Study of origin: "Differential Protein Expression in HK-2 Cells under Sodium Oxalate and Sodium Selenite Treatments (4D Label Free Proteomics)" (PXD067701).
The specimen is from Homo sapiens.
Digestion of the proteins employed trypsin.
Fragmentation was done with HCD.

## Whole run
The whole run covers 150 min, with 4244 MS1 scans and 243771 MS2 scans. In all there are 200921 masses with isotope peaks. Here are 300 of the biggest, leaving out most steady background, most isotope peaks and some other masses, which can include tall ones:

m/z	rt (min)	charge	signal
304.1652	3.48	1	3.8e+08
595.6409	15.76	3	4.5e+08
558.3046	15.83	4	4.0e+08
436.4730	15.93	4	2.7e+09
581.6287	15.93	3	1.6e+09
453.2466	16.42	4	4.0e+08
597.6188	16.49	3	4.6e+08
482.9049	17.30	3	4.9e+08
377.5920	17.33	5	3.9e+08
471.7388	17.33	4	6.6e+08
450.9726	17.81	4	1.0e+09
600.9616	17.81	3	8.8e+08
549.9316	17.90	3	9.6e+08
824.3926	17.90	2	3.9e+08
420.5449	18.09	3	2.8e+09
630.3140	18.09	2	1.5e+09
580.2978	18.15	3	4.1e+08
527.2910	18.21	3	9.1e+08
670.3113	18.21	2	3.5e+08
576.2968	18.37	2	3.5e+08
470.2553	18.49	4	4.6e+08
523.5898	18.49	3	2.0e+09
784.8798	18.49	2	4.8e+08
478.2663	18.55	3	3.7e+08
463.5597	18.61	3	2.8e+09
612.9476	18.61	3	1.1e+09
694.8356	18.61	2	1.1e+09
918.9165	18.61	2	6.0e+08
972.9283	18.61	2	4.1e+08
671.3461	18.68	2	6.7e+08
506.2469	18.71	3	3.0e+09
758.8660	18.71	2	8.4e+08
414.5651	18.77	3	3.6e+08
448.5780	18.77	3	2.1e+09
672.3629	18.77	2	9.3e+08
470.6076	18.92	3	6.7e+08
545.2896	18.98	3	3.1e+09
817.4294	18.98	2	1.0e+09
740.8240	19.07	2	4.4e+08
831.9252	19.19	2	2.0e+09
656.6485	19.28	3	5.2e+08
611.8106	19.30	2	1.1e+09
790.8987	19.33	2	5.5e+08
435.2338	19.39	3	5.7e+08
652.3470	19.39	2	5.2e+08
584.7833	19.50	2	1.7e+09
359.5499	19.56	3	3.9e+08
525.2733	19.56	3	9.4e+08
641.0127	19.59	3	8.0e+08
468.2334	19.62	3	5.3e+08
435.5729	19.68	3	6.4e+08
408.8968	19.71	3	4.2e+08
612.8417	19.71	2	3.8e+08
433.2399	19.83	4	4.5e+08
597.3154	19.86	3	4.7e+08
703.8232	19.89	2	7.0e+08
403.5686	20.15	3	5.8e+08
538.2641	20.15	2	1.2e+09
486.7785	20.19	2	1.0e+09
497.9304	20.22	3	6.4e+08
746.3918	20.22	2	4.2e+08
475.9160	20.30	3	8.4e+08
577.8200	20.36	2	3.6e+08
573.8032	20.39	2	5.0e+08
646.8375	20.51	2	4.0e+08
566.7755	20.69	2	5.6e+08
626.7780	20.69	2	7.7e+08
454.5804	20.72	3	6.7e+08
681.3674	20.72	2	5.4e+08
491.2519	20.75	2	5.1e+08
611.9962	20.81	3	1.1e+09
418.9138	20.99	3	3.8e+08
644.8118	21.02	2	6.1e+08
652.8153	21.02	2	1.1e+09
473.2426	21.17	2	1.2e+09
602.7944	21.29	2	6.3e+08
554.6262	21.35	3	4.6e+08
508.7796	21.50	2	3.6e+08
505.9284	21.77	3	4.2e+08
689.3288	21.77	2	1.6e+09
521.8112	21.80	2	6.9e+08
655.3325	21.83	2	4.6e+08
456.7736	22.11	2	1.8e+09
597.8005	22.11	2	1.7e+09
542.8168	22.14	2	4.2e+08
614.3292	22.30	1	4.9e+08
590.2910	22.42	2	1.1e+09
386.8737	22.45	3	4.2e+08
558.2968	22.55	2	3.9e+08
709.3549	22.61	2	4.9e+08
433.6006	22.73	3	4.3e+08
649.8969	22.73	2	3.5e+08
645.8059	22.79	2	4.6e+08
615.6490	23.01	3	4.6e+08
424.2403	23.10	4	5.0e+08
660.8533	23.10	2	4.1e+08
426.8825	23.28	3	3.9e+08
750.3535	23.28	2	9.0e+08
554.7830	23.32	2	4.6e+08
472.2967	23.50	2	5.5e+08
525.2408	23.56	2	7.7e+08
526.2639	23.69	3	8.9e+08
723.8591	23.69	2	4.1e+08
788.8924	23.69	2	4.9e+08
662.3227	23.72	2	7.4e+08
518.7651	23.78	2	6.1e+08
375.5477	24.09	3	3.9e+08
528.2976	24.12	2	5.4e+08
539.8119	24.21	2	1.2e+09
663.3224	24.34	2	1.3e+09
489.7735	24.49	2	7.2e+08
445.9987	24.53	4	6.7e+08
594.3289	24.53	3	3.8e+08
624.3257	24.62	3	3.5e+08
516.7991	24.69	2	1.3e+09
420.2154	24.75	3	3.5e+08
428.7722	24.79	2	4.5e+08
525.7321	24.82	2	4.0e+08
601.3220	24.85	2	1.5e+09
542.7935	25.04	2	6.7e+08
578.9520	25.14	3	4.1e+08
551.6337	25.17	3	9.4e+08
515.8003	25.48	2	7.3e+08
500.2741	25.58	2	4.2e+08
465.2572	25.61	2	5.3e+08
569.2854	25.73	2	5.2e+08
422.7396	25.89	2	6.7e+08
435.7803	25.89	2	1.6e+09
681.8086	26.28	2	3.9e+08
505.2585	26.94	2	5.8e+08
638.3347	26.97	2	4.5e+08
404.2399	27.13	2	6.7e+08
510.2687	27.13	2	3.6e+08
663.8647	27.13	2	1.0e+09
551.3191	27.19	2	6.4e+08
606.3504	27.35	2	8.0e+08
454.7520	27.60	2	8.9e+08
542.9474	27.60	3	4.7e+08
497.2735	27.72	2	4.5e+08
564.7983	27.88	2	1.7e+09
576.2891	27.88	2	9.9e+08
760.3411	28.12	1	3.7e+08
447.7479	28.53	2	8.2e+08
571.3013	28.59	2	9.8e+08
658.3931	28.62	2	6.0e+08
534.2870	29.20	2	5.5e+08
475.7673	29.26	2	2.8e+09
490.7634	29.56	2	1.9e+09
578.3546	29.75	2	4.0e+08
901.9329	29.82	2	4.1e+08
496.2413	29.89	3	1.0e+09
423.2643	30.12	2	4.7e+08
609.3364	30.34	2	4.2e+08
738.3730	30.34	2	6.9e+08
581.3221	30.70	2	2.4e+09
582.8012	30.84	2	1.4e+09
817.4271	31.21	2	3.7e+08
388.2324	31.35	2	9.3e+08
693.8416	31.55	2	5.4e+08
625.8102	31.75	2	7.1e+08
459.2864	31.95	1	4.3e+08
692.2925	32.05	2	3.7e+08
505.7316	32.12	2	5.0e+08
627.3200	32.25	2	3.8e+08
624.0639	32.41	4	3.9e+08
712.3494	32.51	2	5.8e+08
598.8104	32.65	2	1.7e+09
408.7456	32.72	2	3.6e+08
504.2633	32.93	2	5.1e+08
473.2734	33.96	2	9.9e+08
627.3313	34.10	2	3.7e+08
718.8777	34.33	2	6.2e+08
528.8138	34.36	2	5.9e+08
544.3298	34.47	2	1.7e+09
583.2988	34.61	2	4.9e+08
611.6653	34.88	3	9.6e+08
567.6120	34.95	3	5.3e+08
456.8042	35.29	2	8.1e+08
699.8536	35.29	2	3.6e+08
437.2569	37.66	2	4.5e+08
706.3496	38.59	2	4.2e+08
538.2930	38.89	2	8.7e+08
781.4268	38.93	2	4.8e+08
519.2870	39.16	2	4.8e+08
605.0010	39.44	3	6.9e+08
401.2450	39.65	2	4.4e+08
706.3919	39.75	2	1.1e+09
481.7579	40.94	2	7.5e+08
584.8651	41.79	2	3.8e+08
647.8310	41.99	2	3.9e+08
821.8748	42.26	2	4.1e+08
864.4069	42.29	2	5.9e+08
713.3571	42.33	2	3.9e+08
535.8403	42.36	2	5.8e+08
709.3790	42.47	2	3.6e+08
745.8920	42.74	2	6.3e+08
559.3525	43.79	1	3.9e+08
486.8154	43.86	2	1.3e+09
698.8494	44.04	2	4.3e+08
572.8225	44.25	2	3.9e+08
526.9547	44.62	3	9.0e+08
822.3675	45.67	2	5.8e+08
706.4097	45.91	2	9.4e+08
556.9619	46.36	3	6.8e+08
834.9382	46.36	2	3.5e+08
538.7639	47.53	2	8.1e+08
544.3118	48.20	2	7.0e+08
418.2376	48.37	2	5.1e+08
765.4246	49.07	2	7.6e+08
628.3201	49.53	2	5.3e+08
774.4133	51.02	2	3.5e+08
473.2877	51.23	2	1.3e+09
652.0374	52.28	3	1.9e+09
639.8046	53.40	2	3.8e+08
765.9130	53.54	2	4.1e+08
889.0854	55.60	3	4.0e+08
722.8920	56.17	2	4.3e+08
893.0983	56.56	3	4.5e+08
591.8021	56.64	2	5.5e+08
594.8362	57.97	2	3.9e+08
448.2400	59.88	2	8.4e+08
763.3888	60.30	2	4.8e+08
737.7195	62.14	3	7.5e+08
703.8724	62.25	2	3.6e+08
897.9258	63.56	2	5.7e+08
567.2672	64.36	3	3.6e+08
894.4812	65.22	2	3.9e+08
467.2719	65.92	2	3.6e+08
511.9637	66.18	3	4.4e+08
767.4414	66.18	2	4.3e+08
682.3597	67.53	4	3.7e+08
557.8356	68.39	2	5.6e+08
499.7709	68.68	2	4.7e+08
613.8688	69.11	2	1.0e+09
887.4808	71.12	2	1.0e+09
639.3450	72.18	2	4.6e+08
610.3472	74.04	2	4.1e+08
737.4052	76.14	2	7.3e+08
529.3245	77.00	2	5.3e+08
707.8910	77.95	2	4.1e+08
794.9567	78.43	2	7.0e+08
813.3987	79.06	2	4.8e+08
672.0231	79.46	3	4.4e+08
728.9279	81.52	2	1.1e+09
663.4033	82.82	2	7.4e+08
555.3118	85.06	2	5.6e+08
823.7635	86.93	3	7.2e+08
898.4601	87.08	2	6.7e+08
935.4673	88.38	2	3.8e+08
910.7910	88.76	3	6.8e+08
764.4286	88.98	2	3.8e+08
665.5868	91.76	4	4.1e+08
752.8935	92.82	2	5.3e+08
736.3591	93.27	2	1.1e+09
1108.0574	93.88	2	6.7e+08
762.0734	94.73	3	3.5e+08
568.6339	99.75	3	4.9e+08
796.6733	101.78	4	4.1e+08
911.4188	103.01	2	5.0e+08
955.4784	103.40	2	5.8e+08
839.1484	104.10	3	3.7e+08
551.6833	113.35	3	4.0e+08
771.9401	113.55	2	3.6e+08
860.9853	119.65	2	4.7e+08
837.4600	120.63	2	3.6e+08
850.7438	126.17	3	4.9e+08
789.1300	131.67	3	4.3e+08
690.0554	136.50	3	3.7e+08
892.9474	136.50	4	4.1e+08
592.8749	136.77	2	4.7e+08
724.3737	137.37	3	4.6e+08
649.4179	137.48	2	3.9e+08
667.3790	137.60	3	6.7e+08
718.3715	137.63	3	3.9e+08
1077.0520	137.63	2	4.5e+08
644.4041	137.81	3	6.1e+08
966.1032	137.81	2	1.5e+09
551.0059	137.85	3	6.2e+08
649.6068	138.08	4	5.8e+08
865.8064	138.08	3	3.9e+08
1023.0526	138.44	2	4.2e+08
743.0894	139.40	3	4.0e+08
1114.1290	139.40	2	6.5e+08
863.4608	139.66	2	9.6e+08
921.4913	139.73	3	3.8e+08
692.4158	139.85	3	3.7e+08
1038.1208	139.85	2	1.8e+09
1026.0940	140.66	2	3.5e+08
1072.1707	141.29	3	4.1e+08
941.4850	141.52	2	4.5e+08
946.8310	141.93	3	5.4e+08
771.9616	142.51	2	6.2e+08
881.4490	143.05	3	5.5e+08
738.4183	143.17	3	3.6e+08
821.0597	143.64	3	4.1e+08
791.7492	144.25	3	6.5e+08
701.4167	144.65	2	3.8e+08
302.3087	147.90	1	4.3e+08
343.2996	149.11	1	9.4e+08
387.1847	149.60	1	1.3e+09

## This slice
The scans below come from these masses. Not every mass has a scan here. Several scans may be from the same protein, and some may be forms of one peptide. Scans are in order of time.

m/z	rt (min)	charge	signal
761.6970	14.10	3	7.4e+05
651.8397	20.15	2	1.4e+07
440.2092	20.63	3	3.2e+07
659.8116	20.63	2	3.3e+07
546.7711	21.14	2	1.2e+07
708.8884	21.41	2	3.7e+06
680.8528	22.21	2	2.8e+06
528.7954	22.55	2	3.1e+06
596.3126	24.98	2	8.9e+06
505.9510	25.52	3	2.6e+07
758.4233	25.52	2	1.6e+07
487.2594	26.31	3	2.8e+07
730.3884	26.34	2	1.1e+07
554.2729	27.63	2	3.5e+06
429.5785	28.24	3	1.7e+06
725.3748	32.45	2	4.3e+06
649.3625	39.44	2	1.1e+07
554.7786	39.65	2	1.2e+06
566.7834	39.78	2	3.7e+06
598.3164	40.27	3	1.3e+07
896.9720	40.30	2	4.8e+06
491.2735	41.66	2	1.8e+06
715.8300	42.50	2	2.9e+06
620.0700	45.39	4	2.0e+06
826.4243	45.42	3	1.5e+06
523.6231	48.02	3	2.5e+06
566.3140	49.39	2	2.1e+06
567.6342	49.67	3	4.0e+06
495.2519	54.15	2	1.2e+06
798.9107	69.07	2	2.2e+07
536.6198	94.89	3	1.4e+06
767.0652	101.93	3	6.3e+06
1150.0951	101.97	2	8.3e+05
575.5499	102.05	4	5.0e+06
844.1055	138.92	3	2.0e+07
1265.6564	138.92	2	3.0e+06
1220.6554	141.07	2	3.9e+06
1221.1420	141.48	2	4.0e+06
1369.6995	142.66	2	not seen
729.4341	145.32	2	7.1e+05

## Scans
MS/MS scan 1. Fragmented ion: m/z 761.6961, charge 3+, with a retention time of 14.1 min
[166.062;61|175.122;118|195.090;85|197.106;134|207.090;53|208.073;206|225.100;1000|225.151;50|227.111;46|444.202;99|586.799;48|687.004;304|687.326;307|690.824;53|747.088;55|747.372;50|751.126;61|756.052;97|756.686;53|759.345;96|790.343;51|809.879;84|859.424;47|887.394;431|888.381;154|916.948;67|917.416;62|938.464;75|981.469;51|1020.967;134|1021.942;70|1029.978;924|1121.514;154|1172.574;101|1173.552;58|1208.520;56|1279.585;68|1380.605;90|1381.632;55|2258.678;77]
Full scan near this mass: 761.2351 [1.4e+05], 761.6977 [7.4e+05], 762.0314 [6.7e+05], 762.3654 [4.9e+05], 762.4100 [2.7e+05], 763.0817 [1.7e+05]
Annotated peaks:
- 175.122: y1
- 790.343: y8
- 887.394: y9
- 444.202: y9^2
- 1121.514: y11
- 1208.520: y12
- 1279.585: y13
- 1380.605: y14
- 690.824: y14^2
- 759.345: y15^2
- 809.879: y16^2
- 916.948: y18^2
- 981.469: y19^2
- 1029.978: y20^2
- 225.100: b2
- 747.372: b14^2
- 1020.967: y20-H2O^2
- 207.090: b2-H2O
- 197.106: a2
Best candidate: SHPETLTHTASPHPGGAEEGDR
Conf.: 0.99
Lower-ranked matches: n/a

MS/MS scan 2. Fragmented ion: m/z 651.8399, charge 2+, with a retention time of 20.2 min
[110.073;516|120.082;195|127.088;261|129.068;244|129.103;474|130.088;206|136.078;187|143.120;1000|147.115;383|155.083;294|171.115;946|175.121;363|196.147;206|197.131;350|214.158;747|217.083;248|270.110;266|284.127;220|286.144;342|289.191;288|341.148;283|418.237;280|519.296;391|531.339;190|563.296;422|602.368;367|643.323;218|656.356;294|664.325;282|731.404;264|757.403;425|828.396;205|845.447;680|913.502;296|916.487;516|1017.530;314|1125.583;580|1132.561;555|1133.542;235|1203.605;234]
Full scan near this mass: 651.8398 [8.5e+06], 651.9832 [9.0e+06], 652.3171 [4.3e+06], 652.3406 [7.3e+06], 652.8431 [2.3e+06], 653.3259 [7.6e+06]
Annotated peaks:
- 147.115: y1
- 289.191: y3
- 418.237: y4
- 731.404: y7
- 845.447: y8
- 916.487: y9
- 1017.530: y10
- 1132.561: y11
- 1203.605: y12
- 171.115: b2
- 286.144: b3
- 129.103: y1-H2O
- 130.088: y1-NH3
- 143.120: a2
- 643.323: p-NH3^2
- 217.083: int. DT
Best candidate: VADTANEALEAAK
Conf.: 0.99
Lower-ranked matches: n/a

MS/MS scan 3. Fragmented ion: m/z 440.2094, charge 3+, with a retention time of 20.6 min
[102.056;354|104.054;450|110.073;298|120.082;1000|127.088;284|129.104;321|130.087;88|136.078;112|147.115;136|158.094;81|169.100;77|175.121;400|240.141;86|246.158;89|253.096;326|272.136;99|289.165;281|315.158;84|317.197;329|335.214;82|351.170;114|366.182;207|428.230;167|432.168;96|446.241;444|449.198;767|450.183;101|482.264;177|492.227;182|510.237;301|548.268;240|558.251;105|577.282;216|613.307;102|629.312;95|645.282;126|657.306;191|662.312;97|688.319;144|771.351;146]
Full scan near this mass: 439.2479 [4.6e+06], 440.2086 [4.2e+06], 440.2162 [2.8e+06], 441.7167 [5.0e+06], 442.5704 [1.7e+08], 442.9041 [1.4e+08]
Annotated peaks:
- 175.121: y1
- 289.165: y2
- 449.198: y3
- 548.268: y4
- 662.312: y5
- 253.096: b2
- 366.182: b3
- 510.237: b5
- 657.306: b6
- 771.351: b7
- 158.094: y1-NH3
- 272.136: y2-NH3
- 432.168: y3-NH3
- 645.282: y5-NH3
- 492.227: b5-H2O
- 629.312: a6
- 110.073: immonium H
- 120.082: immonium F
Best candidate: DHLSGFNVC[Carbamidomethyl]NR
Conf.: 0.99
Lower-ranked matches: n/a

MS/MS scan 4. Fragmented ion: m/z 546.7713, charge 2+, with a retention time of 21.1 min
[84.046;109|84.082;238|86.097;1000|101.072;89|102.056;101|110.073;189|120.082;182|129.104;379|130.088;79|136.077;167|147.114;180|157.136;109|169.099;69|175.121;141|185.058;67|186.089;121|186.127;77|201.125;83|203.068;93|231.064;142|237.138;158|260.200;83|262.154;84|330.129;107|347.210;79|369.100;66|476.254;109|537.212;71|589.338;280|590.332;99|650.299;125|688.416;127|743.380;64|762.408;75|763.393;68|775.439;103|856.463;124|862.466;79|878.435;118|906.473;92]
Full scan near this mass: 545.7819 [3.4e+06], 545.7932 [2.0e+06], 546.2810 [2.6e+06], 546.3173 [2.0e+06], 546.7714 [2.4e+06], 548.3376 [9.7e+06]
Annotated peaks:
- 175.121: y1
- 347.210: y3
- 476.254: y4
- 589.338: y5
- 688.416: y6
- 775.439: y7
- 862.466: y8
- 231.064: b2
- 203.068: a2
- 84.046: immonium E-H2O
- 86.097: immonium L/I
- 102.056: immonium E
Best candidate: DDSSVLEATR
Conf.: 0.99
Lower-ranked matches: n/a

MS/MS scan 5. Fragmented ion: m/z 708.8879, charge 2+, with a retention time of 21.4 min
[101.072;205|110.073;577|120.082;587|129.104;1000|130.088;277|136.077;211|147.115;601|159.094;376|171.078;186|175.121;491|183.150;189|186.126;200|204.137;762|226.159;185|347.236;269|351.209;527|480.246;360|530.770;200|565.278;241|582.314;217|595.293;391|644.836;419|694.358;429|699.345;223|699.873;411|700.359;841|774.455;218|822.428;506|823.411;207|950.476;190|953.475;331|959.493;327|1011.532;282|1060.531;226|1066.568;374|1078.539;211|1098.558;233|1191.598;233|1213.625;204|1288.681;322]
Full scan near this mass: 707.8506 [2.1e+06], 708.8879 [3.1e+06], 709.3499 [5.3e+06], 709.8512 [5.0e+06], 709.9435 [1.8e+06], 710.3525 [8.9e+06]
Annotated peaks:
- 147.115: y1
- 204.137: y2
- 351.209: y3
- 950.476: y8
- 1078.539: y9
- 1191.598: y10
- 1288.681: y11
- 644.836: y11^2
- 226.159: b2
- 582.314: b5
- 953.475: b8
- 1066.568: b9
- 1213.625: b10
- 129.104: y1-H2O
- 130.088: y1-NH3
- 186.126: y2-H2O
- 1060.531: y9-H2O
- 530.770: y9-H2O^2
- 699.873: p-H2O^2
- 700.359: p-NH3^2
- 101.072: immonium Q
- 120.082: immonium F
Best candidate: KPLQDQNELFGK
Conf.: 0.99
Lower-ranked matches: n/a

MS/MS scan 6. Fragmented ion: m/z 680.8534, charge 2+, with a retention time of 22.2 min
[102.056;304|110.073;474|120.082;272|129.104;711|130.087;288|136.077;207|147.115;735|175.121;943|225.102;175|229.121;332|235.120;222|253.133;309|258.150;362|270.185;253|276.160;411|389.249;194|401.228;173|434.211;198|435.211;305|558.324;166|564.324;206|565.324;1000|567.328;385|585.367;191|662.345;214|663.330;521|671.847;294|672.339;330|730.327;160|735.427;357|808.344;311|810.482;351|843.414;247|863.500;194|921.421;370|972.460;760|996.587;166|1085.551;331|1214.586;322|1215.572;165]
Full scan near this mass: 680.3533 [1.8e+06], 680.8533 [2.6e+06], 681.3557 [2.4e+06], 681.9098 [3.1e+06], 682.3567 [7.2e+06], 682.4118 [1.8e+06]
Annotated peaks:
- 147.115: y1
- 276.160: y2
- 389.249: y3
- 730.327: b6
- 843.414: b7
- 972.460: b8
- 1085.551: b9
- 1214.586: b10
- 129.104: y1-H2O
- 130.087: y1-NH3
- 258.150: y2-H2O
- 671.847: p-H2O^2
- 672.339: p-NH3^2
- 102.056: immonium E
Best candidate: RPSEEMLELEK
Conf.: 0.99
Lower-ranked matches: n/a

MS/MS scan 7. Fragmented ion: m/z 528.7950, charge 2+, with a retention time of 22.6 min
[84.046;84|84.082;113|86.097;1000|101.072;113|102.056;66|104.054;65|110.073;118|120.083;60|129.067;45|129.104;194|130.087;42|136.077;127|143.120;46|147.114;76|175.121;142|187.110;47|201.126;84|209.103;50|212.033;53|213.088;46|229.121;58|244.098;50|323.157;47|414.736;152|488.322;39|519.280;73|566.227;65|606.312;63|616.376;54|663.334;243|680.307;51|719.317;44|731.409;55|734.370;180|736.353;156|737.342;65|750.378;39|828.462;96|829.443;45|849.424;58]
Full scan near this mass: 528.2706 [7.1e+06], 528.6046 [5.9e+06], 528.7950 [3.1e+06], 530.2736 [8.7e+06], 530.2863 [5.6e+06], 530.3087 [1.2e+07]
Annotated peaks:
- 175.121: y1
- 488.322: y4
- 616.376: y5
- 731.409: y6
- 828.462: y7
- 414.736: y7^2
- 229.121: b2
- 201.126: a2
- 84.046: immonium Q-NH3
- 86.097: immonium L/I
- 101.072: immonium Q
Best candidate: IDPDQTVIR
Conf.: 0.99
Lower-ranked matches: n/a

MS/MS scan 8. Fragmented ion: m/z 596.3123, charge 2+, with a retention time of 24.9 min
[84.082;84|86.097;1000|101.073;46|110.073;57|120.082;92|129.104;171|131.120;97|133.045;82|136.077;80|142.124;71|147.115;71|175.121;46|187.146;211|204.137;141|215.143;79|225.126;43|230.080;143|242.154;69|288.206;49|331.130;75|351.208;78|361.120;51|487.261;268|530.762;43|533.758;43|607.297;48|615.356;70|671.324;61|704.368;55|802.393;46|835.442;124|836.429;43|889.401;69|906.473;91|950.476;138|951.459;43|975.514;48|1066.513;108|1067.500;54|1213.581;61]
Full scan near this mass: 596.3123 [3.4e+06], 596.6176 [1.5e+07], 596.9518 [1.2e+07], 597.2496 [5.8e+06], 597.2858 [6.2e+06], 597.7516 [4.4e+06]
Relative to scan 5, the neutral mass is about 225.15 Da lighter. Recurring here: scan 5's y1, y2, y3 and y8.
Annotated peaks:
- 147.115: y1
- 204.137: y2
- 351.208: y3
- 835.442: y7
- 950.476: y8
- 242.154: b2
- 129.104: y1-H2O
- 530.762: y9-H2O^2
- 225.126: b2-NH3
- 84.082: immonium K-NH3
- 86.097: immonium L/I
- 101.073: immonium Q
- 120.082: immonium F
Best candidate: LQDQNELFGK
Conf.: 0.99
Lower-ranked matches: n/a

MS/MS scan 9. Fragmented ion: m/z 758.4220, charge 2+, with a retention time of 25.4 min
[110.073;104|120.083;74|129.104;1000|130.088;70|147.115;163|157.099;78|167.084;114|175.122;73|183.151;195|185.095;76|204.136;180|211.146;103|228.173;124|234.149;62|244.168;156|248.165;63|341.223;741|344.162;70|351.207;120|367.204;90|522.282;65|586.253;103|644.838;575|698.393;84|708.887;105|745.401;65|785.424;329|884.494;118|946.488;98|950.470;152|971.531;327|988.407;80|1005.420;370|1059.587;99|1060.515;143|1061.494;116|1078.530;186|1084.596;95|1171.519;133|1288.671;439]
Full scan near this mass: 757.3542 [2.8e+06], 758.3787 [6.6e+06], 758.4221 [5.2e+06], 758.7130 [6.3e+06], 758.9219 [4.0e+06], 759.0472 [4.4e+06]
Relative to scan 5, the neutral mass is about 99.07 Da heavier. Recurring here: scan 5's y1, y2, y3, y8, y9, y11 and y11^2.
Annotated peaks:
- 147.115: y1
- 204.136: y2
- 351.207: y3
- 950.470: y8
- 1078.530: y9
- 1288.671: y11
- 644.838: y11^2
- 708.887: y12^2
- 228.173: b2
- 129.104: y1-H2O
- 130.088: y1-NH3
- 1060.515: y9-H2O
- 1061.494: y9-NH3
- 211.146: b2-NH3
- 120.083: immonium F
Best candidate: VKPLQDQNELFGK
Conf.: 0.99
Lower-ranked matches: n/a
Likely also present: METTHSFGNPSISVSTQQPPK, 3+, precursor 758.38. Ions: y2 244.168, y3 341.223, y6 698.393, y7 785.424, y8 884.494, y9 971.531, b9 1005.420

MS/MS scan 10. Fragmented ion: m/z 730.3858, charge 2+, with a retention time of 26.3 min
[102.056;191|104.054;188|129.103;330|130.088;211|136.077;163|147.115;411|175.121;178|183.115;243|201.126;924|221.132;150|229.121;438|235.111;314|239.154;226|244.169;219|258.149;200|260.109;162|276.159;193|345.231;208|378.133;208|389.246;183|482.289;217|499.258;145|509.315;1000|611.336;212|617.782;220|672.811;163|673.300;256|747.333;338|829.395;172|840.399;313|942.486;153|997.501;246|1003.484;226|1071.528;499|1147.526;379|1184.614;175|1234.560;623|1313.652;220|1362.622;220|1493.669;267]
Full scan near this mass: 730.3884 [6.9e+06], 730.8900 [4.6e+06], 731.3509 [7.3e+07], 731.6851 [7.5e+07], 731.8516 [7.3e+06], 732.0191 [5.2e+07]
Against scan 6, the neutral mass is about 99.06 Da heavier. Shared peaks include scan 6's y1, y2 and y3. Shifted by that mass: scan 6's b6 to 829.395 (b7 here), b7 to 942.486 (b8 here), b8 to 1071.528 (b9 here), b9 to 1184.614 (b10 here), b10 to 1313.652 (b11 here).
Annotated peaks:
- 147.115: y1
- 276.159: y2
- 389.246: y3
- 829.395: b7
- 942.486: b8
- 1071.528: b9
- 1184.614: b10
- 1313.652: b11
- 129.103: y1-H2O
- 130.088: y1-NH3
- 258.149: y2-H2O
- 1003.484: y8-NH3
- 239.154: b2-NH3
- 102.056: immonium E
- 104.054: immonium M
Best candidate: VRPSEEMLELEK
Conf.: 0.90
Lower-ranked matches: n/a

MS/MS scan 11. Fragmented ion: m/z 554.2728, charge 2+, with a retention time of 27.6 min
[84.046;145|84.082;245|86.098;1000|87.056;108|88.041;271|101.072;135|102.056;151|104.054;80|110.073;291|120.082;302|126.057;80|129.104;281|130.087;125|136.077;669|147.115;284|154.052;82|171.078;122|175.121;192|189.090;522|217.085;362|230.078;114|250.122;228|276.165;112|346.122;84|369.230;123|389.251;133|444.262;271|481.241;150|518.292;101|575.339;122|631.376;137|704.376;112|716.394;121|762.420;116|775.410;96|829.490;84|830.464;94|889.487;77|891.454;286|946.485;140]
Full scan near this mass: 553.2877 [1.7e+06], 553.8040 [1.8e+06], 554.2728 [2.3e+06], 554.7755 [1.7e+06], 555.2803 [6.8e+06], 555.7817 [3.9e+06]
Annotated peaks:
- 147.115: y1
- 518.292: y4
- 631.376: y5
- 762.420: y6
- 891.454: y7
- 217.085: b2
- 129.104: y1-H2O
- 130.087: y1-NH3
- 189.090: a2
- 84.046: immonium E-H2O
- 84.082: immonium K-NH3
- 86.098: immonium L/I
- 102.056: immonium E
- 104.054: immonium M
Best candidate: SEEMLELEK
Conf.: 0.99
Lower-ranked matches: n/a

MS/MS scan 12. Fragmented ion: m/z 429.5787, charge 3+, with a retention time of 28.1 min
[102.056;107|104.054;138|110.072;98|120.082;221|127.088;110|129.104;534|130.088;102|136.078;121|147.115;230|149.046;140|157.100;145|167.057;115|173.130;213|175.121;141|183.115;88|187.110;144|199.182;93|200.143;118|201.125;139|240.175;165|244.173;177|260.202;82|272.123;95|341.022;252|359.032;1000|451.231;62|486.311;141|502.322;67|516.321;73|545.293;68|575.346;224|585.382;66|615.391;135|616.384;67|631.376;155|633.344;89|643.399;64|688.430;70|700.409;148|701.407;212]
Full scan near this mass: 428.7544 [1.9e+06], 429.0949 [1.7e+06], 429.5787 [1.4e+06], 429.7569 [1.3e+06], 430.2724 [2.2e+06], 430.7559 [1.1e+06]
Annotated peaks:
- 147.115: y1
- 260.202: y2
- 502.322: y4
- 631.376: y5
- 129.104: y1-H2O
- 130.088: y1-NH3
- 102.056: immonium E
- 104.054: immonium M
Best candidate: KTPPTMEEILK
Conf.: 0.90
Lower-ranked matches: n/a

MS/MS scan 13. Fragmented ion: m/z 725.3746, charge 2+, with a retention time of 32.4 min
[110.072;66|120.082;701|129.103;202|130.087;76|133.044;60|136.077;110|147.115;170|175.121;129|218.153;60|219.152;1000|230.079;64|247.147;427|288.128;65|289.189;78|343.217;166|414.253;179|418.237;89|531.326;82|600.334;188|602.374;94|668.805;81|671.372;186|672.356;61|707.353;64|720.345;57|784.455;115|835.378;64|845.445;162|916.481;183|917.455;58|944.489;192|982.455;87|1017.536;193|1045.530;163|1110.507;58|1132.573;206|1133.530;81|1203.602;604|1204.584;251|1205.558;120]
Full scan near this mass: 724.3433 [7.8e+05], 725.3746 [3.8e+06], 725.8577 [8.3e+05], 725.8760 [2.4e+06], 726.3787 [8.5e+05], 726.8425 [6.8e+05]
Relative to scan 2, the neutral mass is about 147.07 Da heavier. Shared peaks include scan 2's y1, y3, y4, y8, y9, y10, y11 and y12.
Annotated peaks:
- 147.115: y1
- 218.153: y2
- 289.189: y3
- 418.237: y4
- 531.326: y5
- 845.445: y8
- 916.481: y9
- 1017.536: y10
- 1132.573: y11
- 1203.602: y12
- 247.147: b2
- 129.103: y1-H2O
- 130.087: y1-NH3
- 219.152: a2
- 120.082: immonium F
Best candidate: FVADTANEALEAAK
Conf.: 0.99
Lower-ranked matches: n/a

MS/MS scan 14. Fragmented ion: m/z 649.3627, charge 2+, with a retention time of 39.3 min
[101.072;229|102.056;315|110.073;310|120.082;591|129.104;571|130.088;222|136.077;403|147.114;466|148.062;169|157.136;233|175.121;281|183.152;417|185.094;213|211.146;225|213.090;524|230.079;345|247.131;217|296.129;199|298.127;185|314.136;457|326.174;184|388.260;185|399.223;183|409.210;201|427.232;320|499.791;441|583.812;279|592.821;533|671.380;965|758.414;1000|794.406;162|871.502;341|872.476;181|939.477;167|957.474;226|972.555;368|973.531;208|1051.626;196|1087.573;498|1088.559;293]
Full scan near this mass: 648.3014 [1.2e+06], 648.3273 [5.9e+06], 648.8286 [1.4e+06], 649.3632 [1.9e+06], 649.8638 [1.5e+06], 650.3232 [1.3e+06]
Annotated peaks:
- 147.114: y1
- 388.260: y3
- 671.380: y6
- 758.414: y7
- 871.502: y8
- 972.555: y9
- 1087.573: y10
- 592.821: y11^2
- 211.146: b2
- 326.174: b3
- 129.104: y1-H2O
- 130.088: y1-NH3
- 583.812: y11-H2O^2
- 409.210: b4-H2O
- 183.152: a2
- 185.094: int. SP
- 213.090: int. PD
- 296.129: int. PDT-H2O
- 314.136: int. PDT
- 101.072: immonium Q
Best candidate: LPDTLSPADQLK
Conf.: 0.99
Lower-ranked matches: n/a

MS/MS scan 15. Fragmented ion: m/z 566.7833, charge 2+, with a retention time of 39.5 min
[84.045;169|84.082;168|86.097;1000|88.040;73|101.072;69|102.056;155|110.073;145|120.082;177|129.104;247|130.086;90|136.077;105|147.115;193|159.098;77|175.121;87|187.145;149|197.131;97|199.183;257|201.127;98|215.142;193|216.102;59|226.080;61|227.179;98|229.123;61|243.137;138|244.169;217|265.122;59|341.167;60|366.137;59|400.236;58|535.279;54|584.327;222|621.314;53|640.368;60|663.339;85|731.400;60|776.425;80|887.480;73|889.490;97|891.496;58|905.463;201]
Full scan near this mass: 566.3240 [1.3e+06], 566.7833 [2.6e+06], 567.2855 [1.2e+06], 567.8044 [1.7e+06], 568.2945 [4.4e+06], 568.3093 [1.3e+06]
Annotated peaks:
- 147.115: y1
- 244.169: y2
- 584.327: y5
- 731.400: y6
- 129.104: y1-H2O
- 130.086: y1-NH3
- 226.080: b2-H2O
- 102.056: a1
- 216.102: a2
- 84.045: immonium E-H2O
- 84.082: immonium K-NH3
- 120.082: immonium F
Best candidate: ENGTFPGWPK
Conf.: 0.80
Lower-ranked matches: n/a

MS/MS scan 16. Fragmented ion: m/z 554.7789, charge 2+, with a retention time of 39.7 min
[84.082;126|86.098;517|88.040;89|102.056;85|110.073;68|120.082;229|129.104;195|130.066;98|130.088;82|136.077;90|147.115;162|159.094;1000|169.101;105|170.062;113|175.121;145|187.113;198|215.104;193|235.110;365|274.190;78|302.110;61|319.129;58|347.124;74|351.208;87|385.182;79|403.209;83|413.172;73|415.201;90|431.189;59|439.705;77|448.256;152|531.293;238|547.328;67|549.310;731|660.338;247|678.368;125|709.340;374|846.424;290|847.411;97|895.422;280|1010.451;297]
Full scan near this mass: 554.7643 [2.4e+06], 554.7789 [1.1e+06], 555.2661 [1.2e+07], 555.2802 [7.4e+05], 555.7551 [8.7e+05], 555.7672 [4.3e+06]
Annotated peaks:
- 147.115: y1
- 448.256: y4
- 547.328: y5
- 678.368: y6
- 130.088: y1-NH3
- 413.172: b4-H2O
- 102.056: a1
- 84.082: immonium K-NH3
- 88.040: immonium D
- 120.082: immonium F
Best candidate: ESDVMVGPFK
Conf.: 0.90
Lower-ranked matches: n/a

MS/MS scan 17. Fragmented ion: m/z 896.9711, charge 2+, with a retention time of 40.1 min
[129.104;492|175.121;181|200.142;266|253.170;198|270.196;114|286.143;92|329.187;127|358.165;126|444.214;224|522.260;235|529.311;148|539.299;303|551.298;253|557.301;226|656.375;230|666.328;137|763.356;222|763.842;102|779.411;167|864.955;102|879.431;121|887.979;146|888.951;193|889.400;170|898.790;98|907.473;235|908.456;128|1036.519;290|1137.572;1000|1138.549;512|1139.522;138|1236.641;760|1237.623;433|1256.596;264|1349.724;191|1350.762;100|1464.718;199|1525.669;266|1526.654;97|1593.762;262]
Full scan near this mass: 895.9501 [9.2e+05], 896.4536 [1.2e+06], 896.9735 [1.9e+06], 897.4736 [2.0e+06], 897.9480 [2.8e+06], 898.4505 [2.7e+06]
Annotated peaks:
- 175.121: y1
- 551.298: y5
- 666.328: y6
- 779.411: y7
- 907.473: y8
- 1036.519: y9
- 1137.572: y10
- 1236.641: y11
- 1349.724: y12
- 200.142: b2
- 329.187: b3
- 444.214: b4
- 557.301: b5
- 656.375: b6
- 358.165: int. EDI
Best candidate: AKEDIVTEQIDFSAAR
Conf.: 0.99
Lower-ranked matches: n/a

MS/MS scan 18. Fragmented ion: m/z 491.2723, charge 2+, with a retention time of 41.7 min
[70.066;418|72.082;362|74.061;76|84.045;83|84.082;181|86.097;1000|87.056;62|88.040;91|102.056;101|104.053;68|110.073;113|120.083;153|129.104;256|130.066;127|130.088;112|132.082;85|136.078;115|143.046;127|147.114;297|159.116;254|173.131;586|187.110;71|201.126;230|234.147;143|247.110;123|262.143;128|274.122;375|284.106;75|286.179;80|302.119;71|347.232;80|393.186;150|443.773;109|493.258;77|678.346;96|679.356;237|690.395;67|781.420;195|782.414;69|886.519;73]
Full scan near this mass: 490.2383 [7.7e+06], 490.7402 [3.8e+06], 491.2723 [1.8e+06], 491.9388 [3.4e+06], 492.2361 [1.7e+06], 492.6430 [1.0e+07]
Annotated peaks: none
Best candidate: unidentified

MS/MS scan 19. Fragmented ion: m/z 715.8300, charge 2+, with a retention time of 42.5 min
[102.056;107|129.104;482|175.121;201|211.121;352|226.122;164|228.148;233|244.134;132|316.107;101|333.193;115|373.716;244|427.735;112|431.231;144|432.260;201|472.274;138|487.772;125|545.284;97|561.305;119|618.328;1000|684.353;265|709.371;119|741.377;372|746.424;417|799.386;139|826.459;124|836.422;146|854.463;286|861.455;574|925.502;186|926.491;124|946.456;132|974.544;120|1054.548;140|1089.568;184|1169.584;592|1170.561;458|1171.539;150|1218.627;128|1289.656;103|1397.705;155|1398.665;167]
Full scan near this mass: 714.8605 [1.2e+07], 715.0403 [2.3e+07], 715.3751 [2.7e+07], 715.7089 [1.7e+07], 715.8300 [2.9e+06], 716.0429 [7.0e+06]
Annotated peaks:
- 175.121: y1
- 799.386: y6
- 946.456: y7
- 1171.539: y9-H2O
- 102.056: immonium E
Best candidate: SGPNEFAEFYNR
Conf.: 0.60
Lower-ranked matches: n/a

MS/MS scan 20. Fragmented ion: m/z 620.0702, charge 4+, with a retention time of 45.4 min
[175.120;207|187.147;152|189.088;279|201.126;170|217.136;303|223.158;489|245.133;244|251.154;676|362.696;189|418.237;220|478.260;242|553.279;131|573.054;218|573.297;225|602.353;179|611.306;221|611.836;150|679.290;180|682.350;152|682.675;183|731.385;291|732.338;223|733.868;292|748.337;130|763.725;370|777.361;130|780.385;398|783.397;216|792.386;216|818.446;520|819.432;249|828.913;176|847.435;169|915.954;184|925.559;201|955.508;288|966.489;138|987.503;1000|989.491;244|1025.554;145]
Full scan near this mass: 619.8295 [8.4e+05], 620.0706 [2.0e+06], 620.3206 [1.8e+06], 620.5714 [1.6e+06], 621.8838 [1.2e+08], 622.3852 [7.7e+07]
Annotated peaks:
- 175.120: y1
- 818.446: y7
- 955.508: y8
- 478.260: y8^2
- 733.868: y12^2
- 783.397: y13^2
- 847.435: y14^2
- 915.954: y15^2
- 966.489: y16^2
- 682.350: y17^3
- 731.385: y18^3
- 763.725: y19^3
- 189.088: b2
Best candidate: TSPFLTHQVFNSYHSETNIVR
Conf.: 0.99
Lower-ranked matches: n/a

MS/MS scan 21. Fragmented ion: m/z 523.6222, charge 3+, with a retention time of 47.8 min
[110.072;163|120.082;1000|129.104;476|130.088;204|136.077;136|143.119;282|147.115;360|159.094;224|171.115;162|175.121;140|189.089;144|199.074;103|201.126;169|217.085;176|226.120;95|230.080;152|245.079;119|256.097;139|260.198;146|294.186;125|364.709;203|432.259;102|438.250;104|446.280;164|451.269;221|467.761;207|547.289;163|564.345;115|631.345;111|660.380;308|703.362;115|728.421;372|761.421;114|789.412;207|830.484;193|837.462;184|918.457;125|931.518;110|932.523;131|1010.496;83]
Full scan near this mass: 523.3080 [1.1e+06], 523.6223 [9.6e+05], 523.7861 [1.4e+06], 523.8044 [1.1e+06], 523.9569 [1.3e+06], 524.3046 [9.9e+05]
Annotated peaks:
- 147.115: y1
- 260.198: y2
- 446.280: y3
- 789.412: y6
- 918.457: y7
- 451.269: b4
- 564.345: b5
- 1010.496: b9
- 129.104: y1-H2O
- 130.088: y1-NH3
- 703.362: b12-NH3^2
- 159.094: immonium W
Best candidate: KPPQLSEDDIWLK
Conf.: 0.99
Lower-ranked matches: n/a

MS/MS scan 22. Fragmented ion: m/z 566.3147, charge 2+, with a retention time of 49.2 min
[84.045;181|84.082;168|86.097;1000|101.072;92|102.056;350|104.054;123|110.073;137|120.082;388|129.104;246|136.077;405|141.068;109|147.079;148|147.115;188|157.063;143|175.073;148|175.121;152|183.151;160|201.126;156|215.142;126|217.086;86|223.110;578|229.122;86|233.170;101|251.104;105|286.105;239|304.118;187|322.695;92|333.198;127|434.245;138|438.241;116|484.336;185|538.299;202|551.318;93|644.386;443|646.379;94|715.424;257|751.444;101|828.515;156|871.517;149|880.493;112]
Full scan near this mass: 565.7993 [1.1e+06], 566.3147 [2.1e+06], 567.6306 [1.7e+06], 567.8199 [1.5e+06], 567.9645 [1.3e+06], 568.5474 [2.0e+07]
Annotated peaks:
- 147.115: y1
- 333.198: y2
- 434.245: y3
- 644.386: y5
- 322.695: y5^2
- 715.424: y6
- 828.515: y7
- 175.073: b2
- 304.118: b3
- 129.104: y1-H2O
- 157.063: b2-H2O
- 286.105: b3-H2O
- 147.079: a2
- 84.045: immonium E-H2O
- 84.082: immonium K-NH3
- 86.097: immonium L/I
- 102.056: immonium E
Best candidate: SSELAPITWK
Conf.: 0.99
Lower-ranked matches: n/a

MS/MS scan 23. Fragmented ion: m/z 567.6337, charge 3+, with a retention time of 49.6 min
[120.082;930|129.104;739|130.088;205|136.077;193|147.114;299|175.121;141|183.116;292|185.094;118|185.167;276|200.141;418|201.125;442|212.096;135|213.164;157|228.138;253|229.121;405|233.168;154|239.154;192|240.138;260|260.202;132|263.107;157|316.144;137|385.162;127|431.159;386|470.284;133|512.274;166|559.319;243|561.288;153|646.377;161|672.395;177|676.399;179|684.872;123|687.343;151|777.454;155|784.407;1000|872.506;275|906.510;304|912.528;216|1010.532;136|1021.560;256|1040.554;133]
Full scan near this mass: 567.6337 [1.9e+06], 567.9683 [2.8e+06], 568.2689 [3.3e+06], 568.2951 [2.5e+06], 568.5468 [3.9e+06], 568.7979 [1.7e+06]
Annotated peaks:
- 175.121: y1
- 687.343: y5
- 784.407: y6
- 1040.554: y8
- 512.274: y8-NH3^2
- 431.159: b4-H2O
- 120.082: immonium F
- 136.077: immonium Y
Best candidate: EGFDLVQKPSYYVR
Conf.: 0.70
Lower-ranked matches: n/a

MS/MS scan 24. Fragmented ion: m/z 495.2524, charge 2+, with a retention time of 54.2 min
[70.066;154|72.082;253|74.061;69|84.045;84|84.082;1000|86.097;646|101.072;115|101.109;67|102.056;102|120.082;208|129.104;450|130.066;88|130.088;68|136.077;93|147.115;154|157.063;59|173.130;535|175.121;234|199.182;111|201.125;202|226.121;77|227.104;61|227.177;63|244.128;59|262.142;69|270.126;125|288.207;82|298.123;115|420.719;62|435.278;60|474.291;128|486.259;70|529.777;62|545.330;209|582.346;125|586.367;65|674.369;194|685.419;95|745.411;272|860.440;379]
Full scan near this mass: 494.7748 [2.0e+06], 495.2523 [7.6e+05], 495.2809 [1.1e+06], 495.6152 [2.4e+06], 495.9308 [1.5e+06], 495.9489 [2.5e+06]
Annotated peaks:
- 175.121: y1
- 288.207: y2
- 474.291: y3
- 545.330: y4
- 674.369: y5
- 860.440: y6
- 298.123: b2-H2O
- 102.056: a1
- 84.045: immonium E-H2O
- 86.097: immonium L/I
Best candidate: EWEAWIR
Conf.: 0.99
Lower-ranked matches: n/a

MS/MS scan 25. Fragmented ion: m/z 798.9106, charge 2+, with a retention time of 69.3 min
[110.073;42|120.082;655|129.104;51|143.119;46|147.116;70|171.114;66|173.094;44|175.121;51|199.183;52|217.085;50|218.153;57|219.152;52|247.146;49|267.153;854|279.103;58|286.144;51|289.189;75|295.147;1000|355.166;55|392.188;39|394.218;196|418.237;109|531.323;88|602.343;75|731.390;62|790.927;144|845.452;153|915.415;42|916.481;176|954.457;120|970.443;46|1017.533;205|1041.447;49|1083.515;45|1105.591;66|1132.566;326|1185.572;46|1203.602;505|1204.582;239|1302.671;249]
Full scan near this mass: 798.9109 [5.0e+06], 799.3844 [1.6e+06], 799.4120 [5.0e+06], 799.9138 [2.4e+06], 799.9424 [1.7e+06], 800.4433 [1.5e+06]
Compared with scan 13, the neutral mass is about 147.07 Da heavier. Shared peaks include that scan's y3, y4, y5, y8, y9, y10, y11 and y12. Shifted by that mass: that scan's b2 to 394.218 (b3 here).
Annotated peaks:
- 147.116: y1
- 218.153: y2
- 289.189: y3
- 418.237: y4
- 531.323: y5
- 602.343: y6
- 731.390: y7
- 845.452: y8
- 916.481: y9
- 1017.533: y10
- 1132.566: y11
- 1203.602: y12
- 1302.671: y13
- 295.147: b2
- 394.218: b3
- 129.104: y1-H2O
- 1185.572: y12-H2O
- 267.153: a2
- 143.119: int. VA-CO
- 171.114: int. VA
- 173.094: int. TA
- 217.085: int. DT
- 219.152: int. FV-CO
- 247.146: int. FV
- 286.144: int. VAD
- 120.082: immonium F
Best candidate: FFVADTANEALEAAK
Conf.: 0.99
Lower-ranked matches: n/a

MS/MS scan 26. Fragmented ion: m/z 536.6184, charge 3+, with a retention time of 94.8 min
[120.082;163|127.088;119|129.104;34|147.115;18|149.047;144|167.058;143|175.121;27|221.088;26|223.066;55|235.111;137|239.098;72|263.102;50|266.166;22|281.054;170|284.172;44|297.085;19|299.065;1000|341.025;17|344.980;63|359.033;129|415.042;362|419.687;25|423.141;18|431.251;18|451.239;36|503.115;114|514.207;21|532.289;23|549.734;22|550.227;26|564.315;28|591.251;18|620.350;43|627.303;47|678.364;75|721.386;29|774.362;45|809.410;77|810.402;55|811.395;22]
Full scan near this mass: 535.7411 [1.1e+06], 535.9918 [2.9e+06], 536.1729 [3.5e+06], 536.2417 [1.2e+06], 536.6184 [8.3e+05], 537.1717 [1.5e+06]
Annotated peaks:
- 147.115: y1
- 620.350: y5
- 721.386: y6
- 678.364: y12^2
- 514.207: b5
- 627.303: b6
- 774.362: b7
- 129.104: y1-H2O
- 120.082: immonium F
Best candidate: DHGGFLFITPTFQK
Conf.: 0.90
Lower-ranked matches: n/a

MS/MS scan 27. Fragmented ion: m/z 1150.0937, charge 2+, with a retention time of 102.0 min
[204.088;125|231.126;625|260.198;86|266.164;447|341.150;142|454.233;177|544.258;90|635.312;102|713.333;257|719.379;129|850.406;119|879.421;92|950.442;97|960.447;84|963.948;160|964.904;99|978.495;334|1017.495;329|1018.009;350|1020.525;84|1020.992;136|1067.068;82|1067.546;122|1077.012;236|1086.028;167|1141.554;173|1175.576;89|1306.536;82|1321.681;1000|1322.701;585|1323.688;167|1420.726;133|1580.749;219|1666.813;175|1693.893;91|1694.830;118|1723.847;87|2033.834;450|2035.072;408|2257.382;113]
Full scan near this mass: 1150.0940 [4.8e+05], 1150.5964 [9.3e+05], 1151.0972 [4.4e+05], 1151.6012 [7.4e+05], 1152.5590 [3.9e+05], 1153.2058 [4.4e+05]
Annotated peaks:
- 260.198: y2
- 1321.681: y11
- 1420.726: y12
- 1580.749: y13
- 1017.495: y17^2
- 1086.028: y18^2
- 266.164: b2
- 719.379: b6
- 879.421: b7
- 978.495: b8
- 963.948: b16^2
- 1077.012: b18^2
- 960.447: y16-NH3^2
- 1141.554: p-NH3^2
- 454.233: int. PNEI
- 713.333: int. PNEIC[Carbamidomethyl]V
Best candidate: KHPNEIC[Carbamidomethyl]VPMSVEFEELLK
Conf.: 0.90
Lower-ranked matches: n/a

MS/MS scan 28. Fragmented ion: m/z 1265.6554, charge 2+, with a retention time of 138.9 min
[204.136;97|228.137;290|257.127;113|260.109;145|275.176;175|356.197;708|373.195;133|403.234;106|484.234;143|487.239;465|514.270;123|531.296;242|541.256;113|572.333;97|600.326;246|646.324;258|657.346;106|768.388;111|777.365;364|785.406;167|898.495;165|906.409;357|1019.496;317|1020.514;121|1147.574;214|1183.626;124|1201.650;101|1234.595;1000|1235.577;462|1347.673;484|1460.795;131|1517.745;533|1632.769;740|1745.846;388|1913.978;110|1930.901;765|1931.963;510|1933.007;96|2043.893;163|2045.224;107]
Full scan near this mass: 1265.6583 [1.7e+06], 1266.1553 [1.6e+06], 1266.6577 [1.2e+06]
Annotated peaks:
- 204.136: y2
- 275.176: y3
- 403.234: y4
- 531.296: y5
- 646.324: y6
- 777.365: y7
- 906.409: y8
- 1019.496: y9
- 1234.595: y11
- 1347.673: y12
- 228.137: b2
- 356.197: b3
- 487.239: b4
- 600.326: b5
- 657.346: b6
- 785.406: b7
- 898.495: b8
- 1183.626: b11
- 514.270: y5-NH3
- 768.388: b7-NH3
- 572.333: a5
- 257.127: int. QQ
- 260.109: int. QM
- 373.195: int. QMI
Best candidate: VQQMIGQIDGLISQLEMDQQAGK
Conf.: 0.99
Lower-ranked matches: n/a

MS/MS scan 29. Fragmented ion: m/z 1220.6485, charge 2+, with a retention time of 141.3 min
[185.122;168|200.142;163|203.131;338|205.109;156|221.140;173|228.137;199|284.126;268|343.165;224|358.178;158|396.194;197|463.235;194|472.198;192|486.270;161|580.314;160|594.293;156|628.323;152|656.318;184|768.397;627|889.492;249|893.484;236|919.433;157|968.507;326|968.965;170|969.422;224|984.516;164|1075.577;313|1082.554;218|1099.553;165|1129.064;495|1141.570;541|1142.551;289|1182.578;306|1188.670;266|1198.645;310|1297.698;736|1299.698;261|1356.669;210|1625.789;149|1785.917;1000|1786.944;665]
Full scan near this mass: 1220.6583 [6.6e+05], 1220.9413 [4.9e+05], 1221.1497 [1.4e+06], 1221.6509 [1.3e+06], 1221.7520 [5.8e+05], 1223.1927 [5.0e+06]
Annotated peaks:
- 463.235: y4
- 889.492: y8
- 1075.577: y10
- 1188.670: y11
- 1785.917: y17
- 893.484: y17^2
Best candidate: LAPANGMPTGENVISVAELINAMK
Conf.: 0.60
Lower-ranked matches: n/a

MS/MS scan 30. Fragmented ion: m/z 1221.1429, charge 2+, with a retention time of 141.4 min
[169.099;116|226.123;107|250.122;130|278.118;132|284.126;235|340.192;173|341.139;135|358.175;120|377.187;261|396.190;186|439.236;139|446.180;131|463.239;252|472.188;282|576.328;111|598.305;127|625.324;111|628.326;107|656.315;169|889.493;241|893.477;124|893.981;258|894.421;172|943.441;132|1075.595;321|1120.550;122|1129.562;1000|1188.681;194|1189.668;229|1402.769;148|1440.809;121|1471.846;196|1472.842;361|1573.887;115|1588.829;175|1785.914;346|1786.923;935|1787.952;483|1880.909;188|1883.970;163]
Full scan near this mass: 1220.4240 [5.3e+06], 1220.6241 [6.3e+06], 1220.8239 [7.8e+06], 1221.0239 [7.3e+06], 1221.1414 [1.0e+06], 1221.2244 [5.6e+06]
Annotated peaks:
- 463.239: y4
- 576.328: y5
- 889.493: y8
- 1075.595: y10
- 1188.681: y11
- 1402.769: y13
- 1588.829: y15
- 1786.923: y17
- 893.981: y17^2
- 1120.550: y22-NH3^2
Best candidate: LAPANGMPTGEN[Deamidated]VISVAELINAMK
Conf.: 0.85
Lower-ranked matches: n/a

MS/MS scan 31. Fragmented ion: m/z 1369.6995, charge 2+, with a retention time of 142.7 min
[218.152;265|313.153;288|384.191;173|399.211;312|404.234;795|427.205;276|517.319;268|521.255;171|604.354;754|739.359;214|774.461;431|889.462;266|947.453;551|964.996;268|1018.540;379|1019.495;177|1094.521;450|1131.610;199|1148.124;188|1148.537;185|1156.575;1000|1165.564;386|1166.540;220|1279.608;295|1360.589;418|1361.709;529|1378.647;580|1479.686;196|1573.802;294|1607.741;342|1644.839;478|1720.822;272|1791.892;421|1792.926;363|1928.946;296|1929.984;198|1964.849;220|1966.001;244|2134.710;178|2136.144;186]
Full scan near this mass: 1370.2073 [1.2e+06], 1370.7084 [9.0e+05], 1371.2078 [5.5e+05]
Annotated peaks:
- 218.152: y2
- 404.234: y3
- 517.319: y4
- 604.354: y5
- 774.461: y7
- 889.462: y8
- 1018.540: y9
- 1131.610: y10
- 1573.802: y14
- 1644.839: y15
- 1791.892: y16
- 964.996: y17^2
- 1156.575: y21^2
- 427.205: b4
- 739.359: b7
- 947.453: b9
- 1094.521: b10
- 1165.564: b11
- 1279.608: b12
- 1378.647: b13
- 1479.686: b14
- 1607.741: b15
- 1720.822: b16
- 1148.537: b11-NH3
- 399.211: a4
- 313.153: int. PNT
- 384.191: int. PNTA
- 521.255: int. PNTAH
Best candidate: C[Pyro-carbamidomethyl]LGIPNTAHFANVTQIEDAVSLWAK
Conf.: 0.70
Lower-ranked matches: n/a

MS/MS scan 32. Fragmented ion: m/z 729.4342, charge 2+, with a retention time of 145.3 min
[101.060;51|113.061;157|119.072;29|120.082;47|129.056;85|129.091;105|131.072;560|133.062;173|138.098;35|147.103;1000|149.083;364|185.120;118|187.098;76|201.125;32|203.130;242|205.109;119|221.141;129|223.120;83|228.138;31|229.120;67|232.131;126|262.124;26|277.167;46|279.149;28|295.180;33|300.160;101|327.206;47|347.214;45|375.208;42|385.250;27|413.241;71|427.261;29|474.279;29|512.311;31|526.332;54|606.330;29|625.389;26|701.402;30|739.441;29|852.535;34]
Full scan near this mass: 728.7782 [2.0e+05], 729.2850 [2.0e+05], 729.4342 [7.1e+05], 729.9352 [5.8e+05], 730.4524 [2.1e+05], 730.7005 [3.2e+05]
Annotated peaks:
- 133.062: y1
- 232.131: y2
- 606.330: y6
- 229.120: b2
- 300.160: b3
- 413.241: b4
- 526.332: b5
- 625.389: b6
- 739.441: b7
- 852.535: b8
- 327.206: y3-H2O
- 201.125: a2
- 385.250: a4
- 120.082: immonium F
Best candidate: VEAILVNIFGGIVN
Conf.: 0.99
Lower-ranked matches: n/a

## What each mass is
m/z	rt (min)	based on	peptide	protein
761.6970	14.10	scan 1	SHPETLTHTASPHPGGAEEGDR	ANKS1A
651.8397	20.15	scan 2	VADTANEALEAAK	SUCLG2
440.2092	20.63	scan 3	DHLSGFNVC[Carbamidomethyl]NR	SF3B6
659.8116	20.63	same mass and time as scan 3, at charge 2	DHLSGFNVC[Carbamidomethyl]NR	SF3B6
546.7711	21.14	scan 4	DDSSVLEATR	a variant or close relative of PALM2AKAP2
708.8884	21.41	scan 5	KPLQDQNELFGK	SF3A3
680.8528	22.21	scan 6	RPSEEMLELEK	PALM2AKAP2
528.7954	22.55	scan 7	IDPDQTVIR	ZFYVE16
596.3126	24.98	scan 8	LQDQNELFGK	SF3A3
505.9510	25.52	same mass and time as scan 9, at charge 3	VKPLQDQNELFGK	SF3A3
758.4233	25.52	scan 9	VKPLQDQNELFGK	SF3A3
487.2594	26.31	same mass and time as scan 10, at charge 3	VRPSEEMLELEK	PALM2AKAP2
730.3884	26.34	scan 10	VRPSEEMLELEK	PALM2AKAP2
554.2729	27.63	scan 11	SEEMLELEK	PALM2AKAP2
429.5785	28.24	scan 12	KTPPTMEEILK	NDUFAF2
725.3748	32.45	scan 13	FVADTANEALEAAK	SUCLG2
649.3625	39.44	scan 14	LPDTLSPADQLK	LETM1
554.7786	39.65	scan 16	ESDVMVGPFK	PALM2AKAP2
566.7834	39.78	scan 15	ENGTFPGWPK (uncertain)	SF3A3, if the peptide is right
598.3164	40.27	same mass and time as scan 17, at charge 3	AKEDIVTEQIDFSAAR	PALM2AKAP2
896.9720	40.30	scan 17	AKEDIVTEQIDFSAAR	PALM2AKAP2
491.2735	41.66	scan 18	unknown	-
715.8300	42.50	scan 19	SGPNEFAEFYNR (uncertain)	SF3A3, if the peptide is right
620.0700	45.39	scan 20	TSPFLTHQVFNSYHSETNIVR	GLDC
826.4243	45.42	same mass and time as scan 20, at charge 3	TSPFLTHQVFNSYHSETNIVR	GLDC
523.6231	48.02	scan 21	KPPQLSEDDIWLK	PALM2AKAP2
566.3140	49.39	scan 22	SSELAPITWK	GLDC
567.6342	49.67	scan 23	EGFDLVQKPSYYVR (uncertain)	PLIN2, if the peptide is right
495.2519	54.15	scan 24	EWEAWIR	NDUFAF2
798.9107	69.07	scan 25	FFVADTANEALEAAK	SUCLG2
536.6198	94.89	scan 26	DHGGFLFITPTFQK	ZFYVE16
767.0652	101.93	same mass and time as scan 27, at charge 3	KHPNEIC[Carbamidomethyl]VPMSVEFEELLK	SF3A3
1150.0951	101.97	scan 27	KHPNEIC[Carbamidomethyl]VPMSVEFEELLK	SF3A3
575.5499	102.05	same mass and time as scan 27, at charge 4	KHPNEIC[Carbamidomethyl]VPMSVEFEELLK	SF3A3
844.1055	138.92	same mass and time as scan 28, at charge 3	VQQMIGQIDGLISQLEMDQQAGK	LETM1
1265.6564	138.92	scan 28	VQQMIGQIDGLISQLEMDQQAGK	LETM1
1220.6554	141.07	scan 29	LAPANGMPTGENVISVAELINAMK (uncertain)	LETM1, if the peptide is right
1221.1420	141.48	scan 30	LAPANGMPTGEN[Deamidated]VISVAELINAMK	LETM1
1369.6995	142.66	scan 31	C[Pyro-carbamidomethyl]LGIPNTAHFANVTQIEDAVSLWAK (uncertain)	SF3A3, if the peptide is right
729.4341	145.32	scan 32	VEAILVNIFGGIVN	SUCLG2

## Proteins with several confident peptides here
- Scans 2, 13, 25 and 32: 4 peptides of Succinate--CoA ligase [GDP-forming] subunit beta, mitochondrial (SUCLG2, Q96I99). These scans cover residues 59-73 and 355-368 of its 432 residues.
- Scans 4, 6, 10, 11, 16, 17 and 21: 7 peptides of PALM2-AKAP2 fusion protein (PALM2AKAP2, Q9Y2D5) or of its close relatives.
- Scans 5, 8, 9 and 27: 4 peptides of Splicing factor 3A subunit 3 (SF3A3, Q12874). These scans cover residues 97-115 and 200-212 of its 501 residues. Scans 15, 19 and 31 may belong here too.
- Scans 7 and 26: 2 peptides of Zinc finger FYVE domain-containing protein 16 (ZFYVE16, Q7Z3T8). These scans cover residues 456-464 and 1148-1161 of its 1539 residues.
- Scans 12 and 24: 2 peptides of NADH dehydrogenase [ubiquinone] 1 alpha subcomplex assembly factor 2 (NDUFAF2, Q8N183). These scans cover residues 70-76 and 80-90 of its 169 residues.
- Scans 14, 28 and 30: 3 peptides of Mitochondrial proton/calcium exchanger protein (LETM1, O95202). These scans cover residues 423-434 and 612-658 of its 739 residues. Scan 29 may belong here too.
- Scans 20 and 22: 2 peptides of Glycine dehydrogenase (decarboxylating), mitochondrial (GLDC, P23378). These scans cover residues 516-536 and 565-574 of its 1020 residues.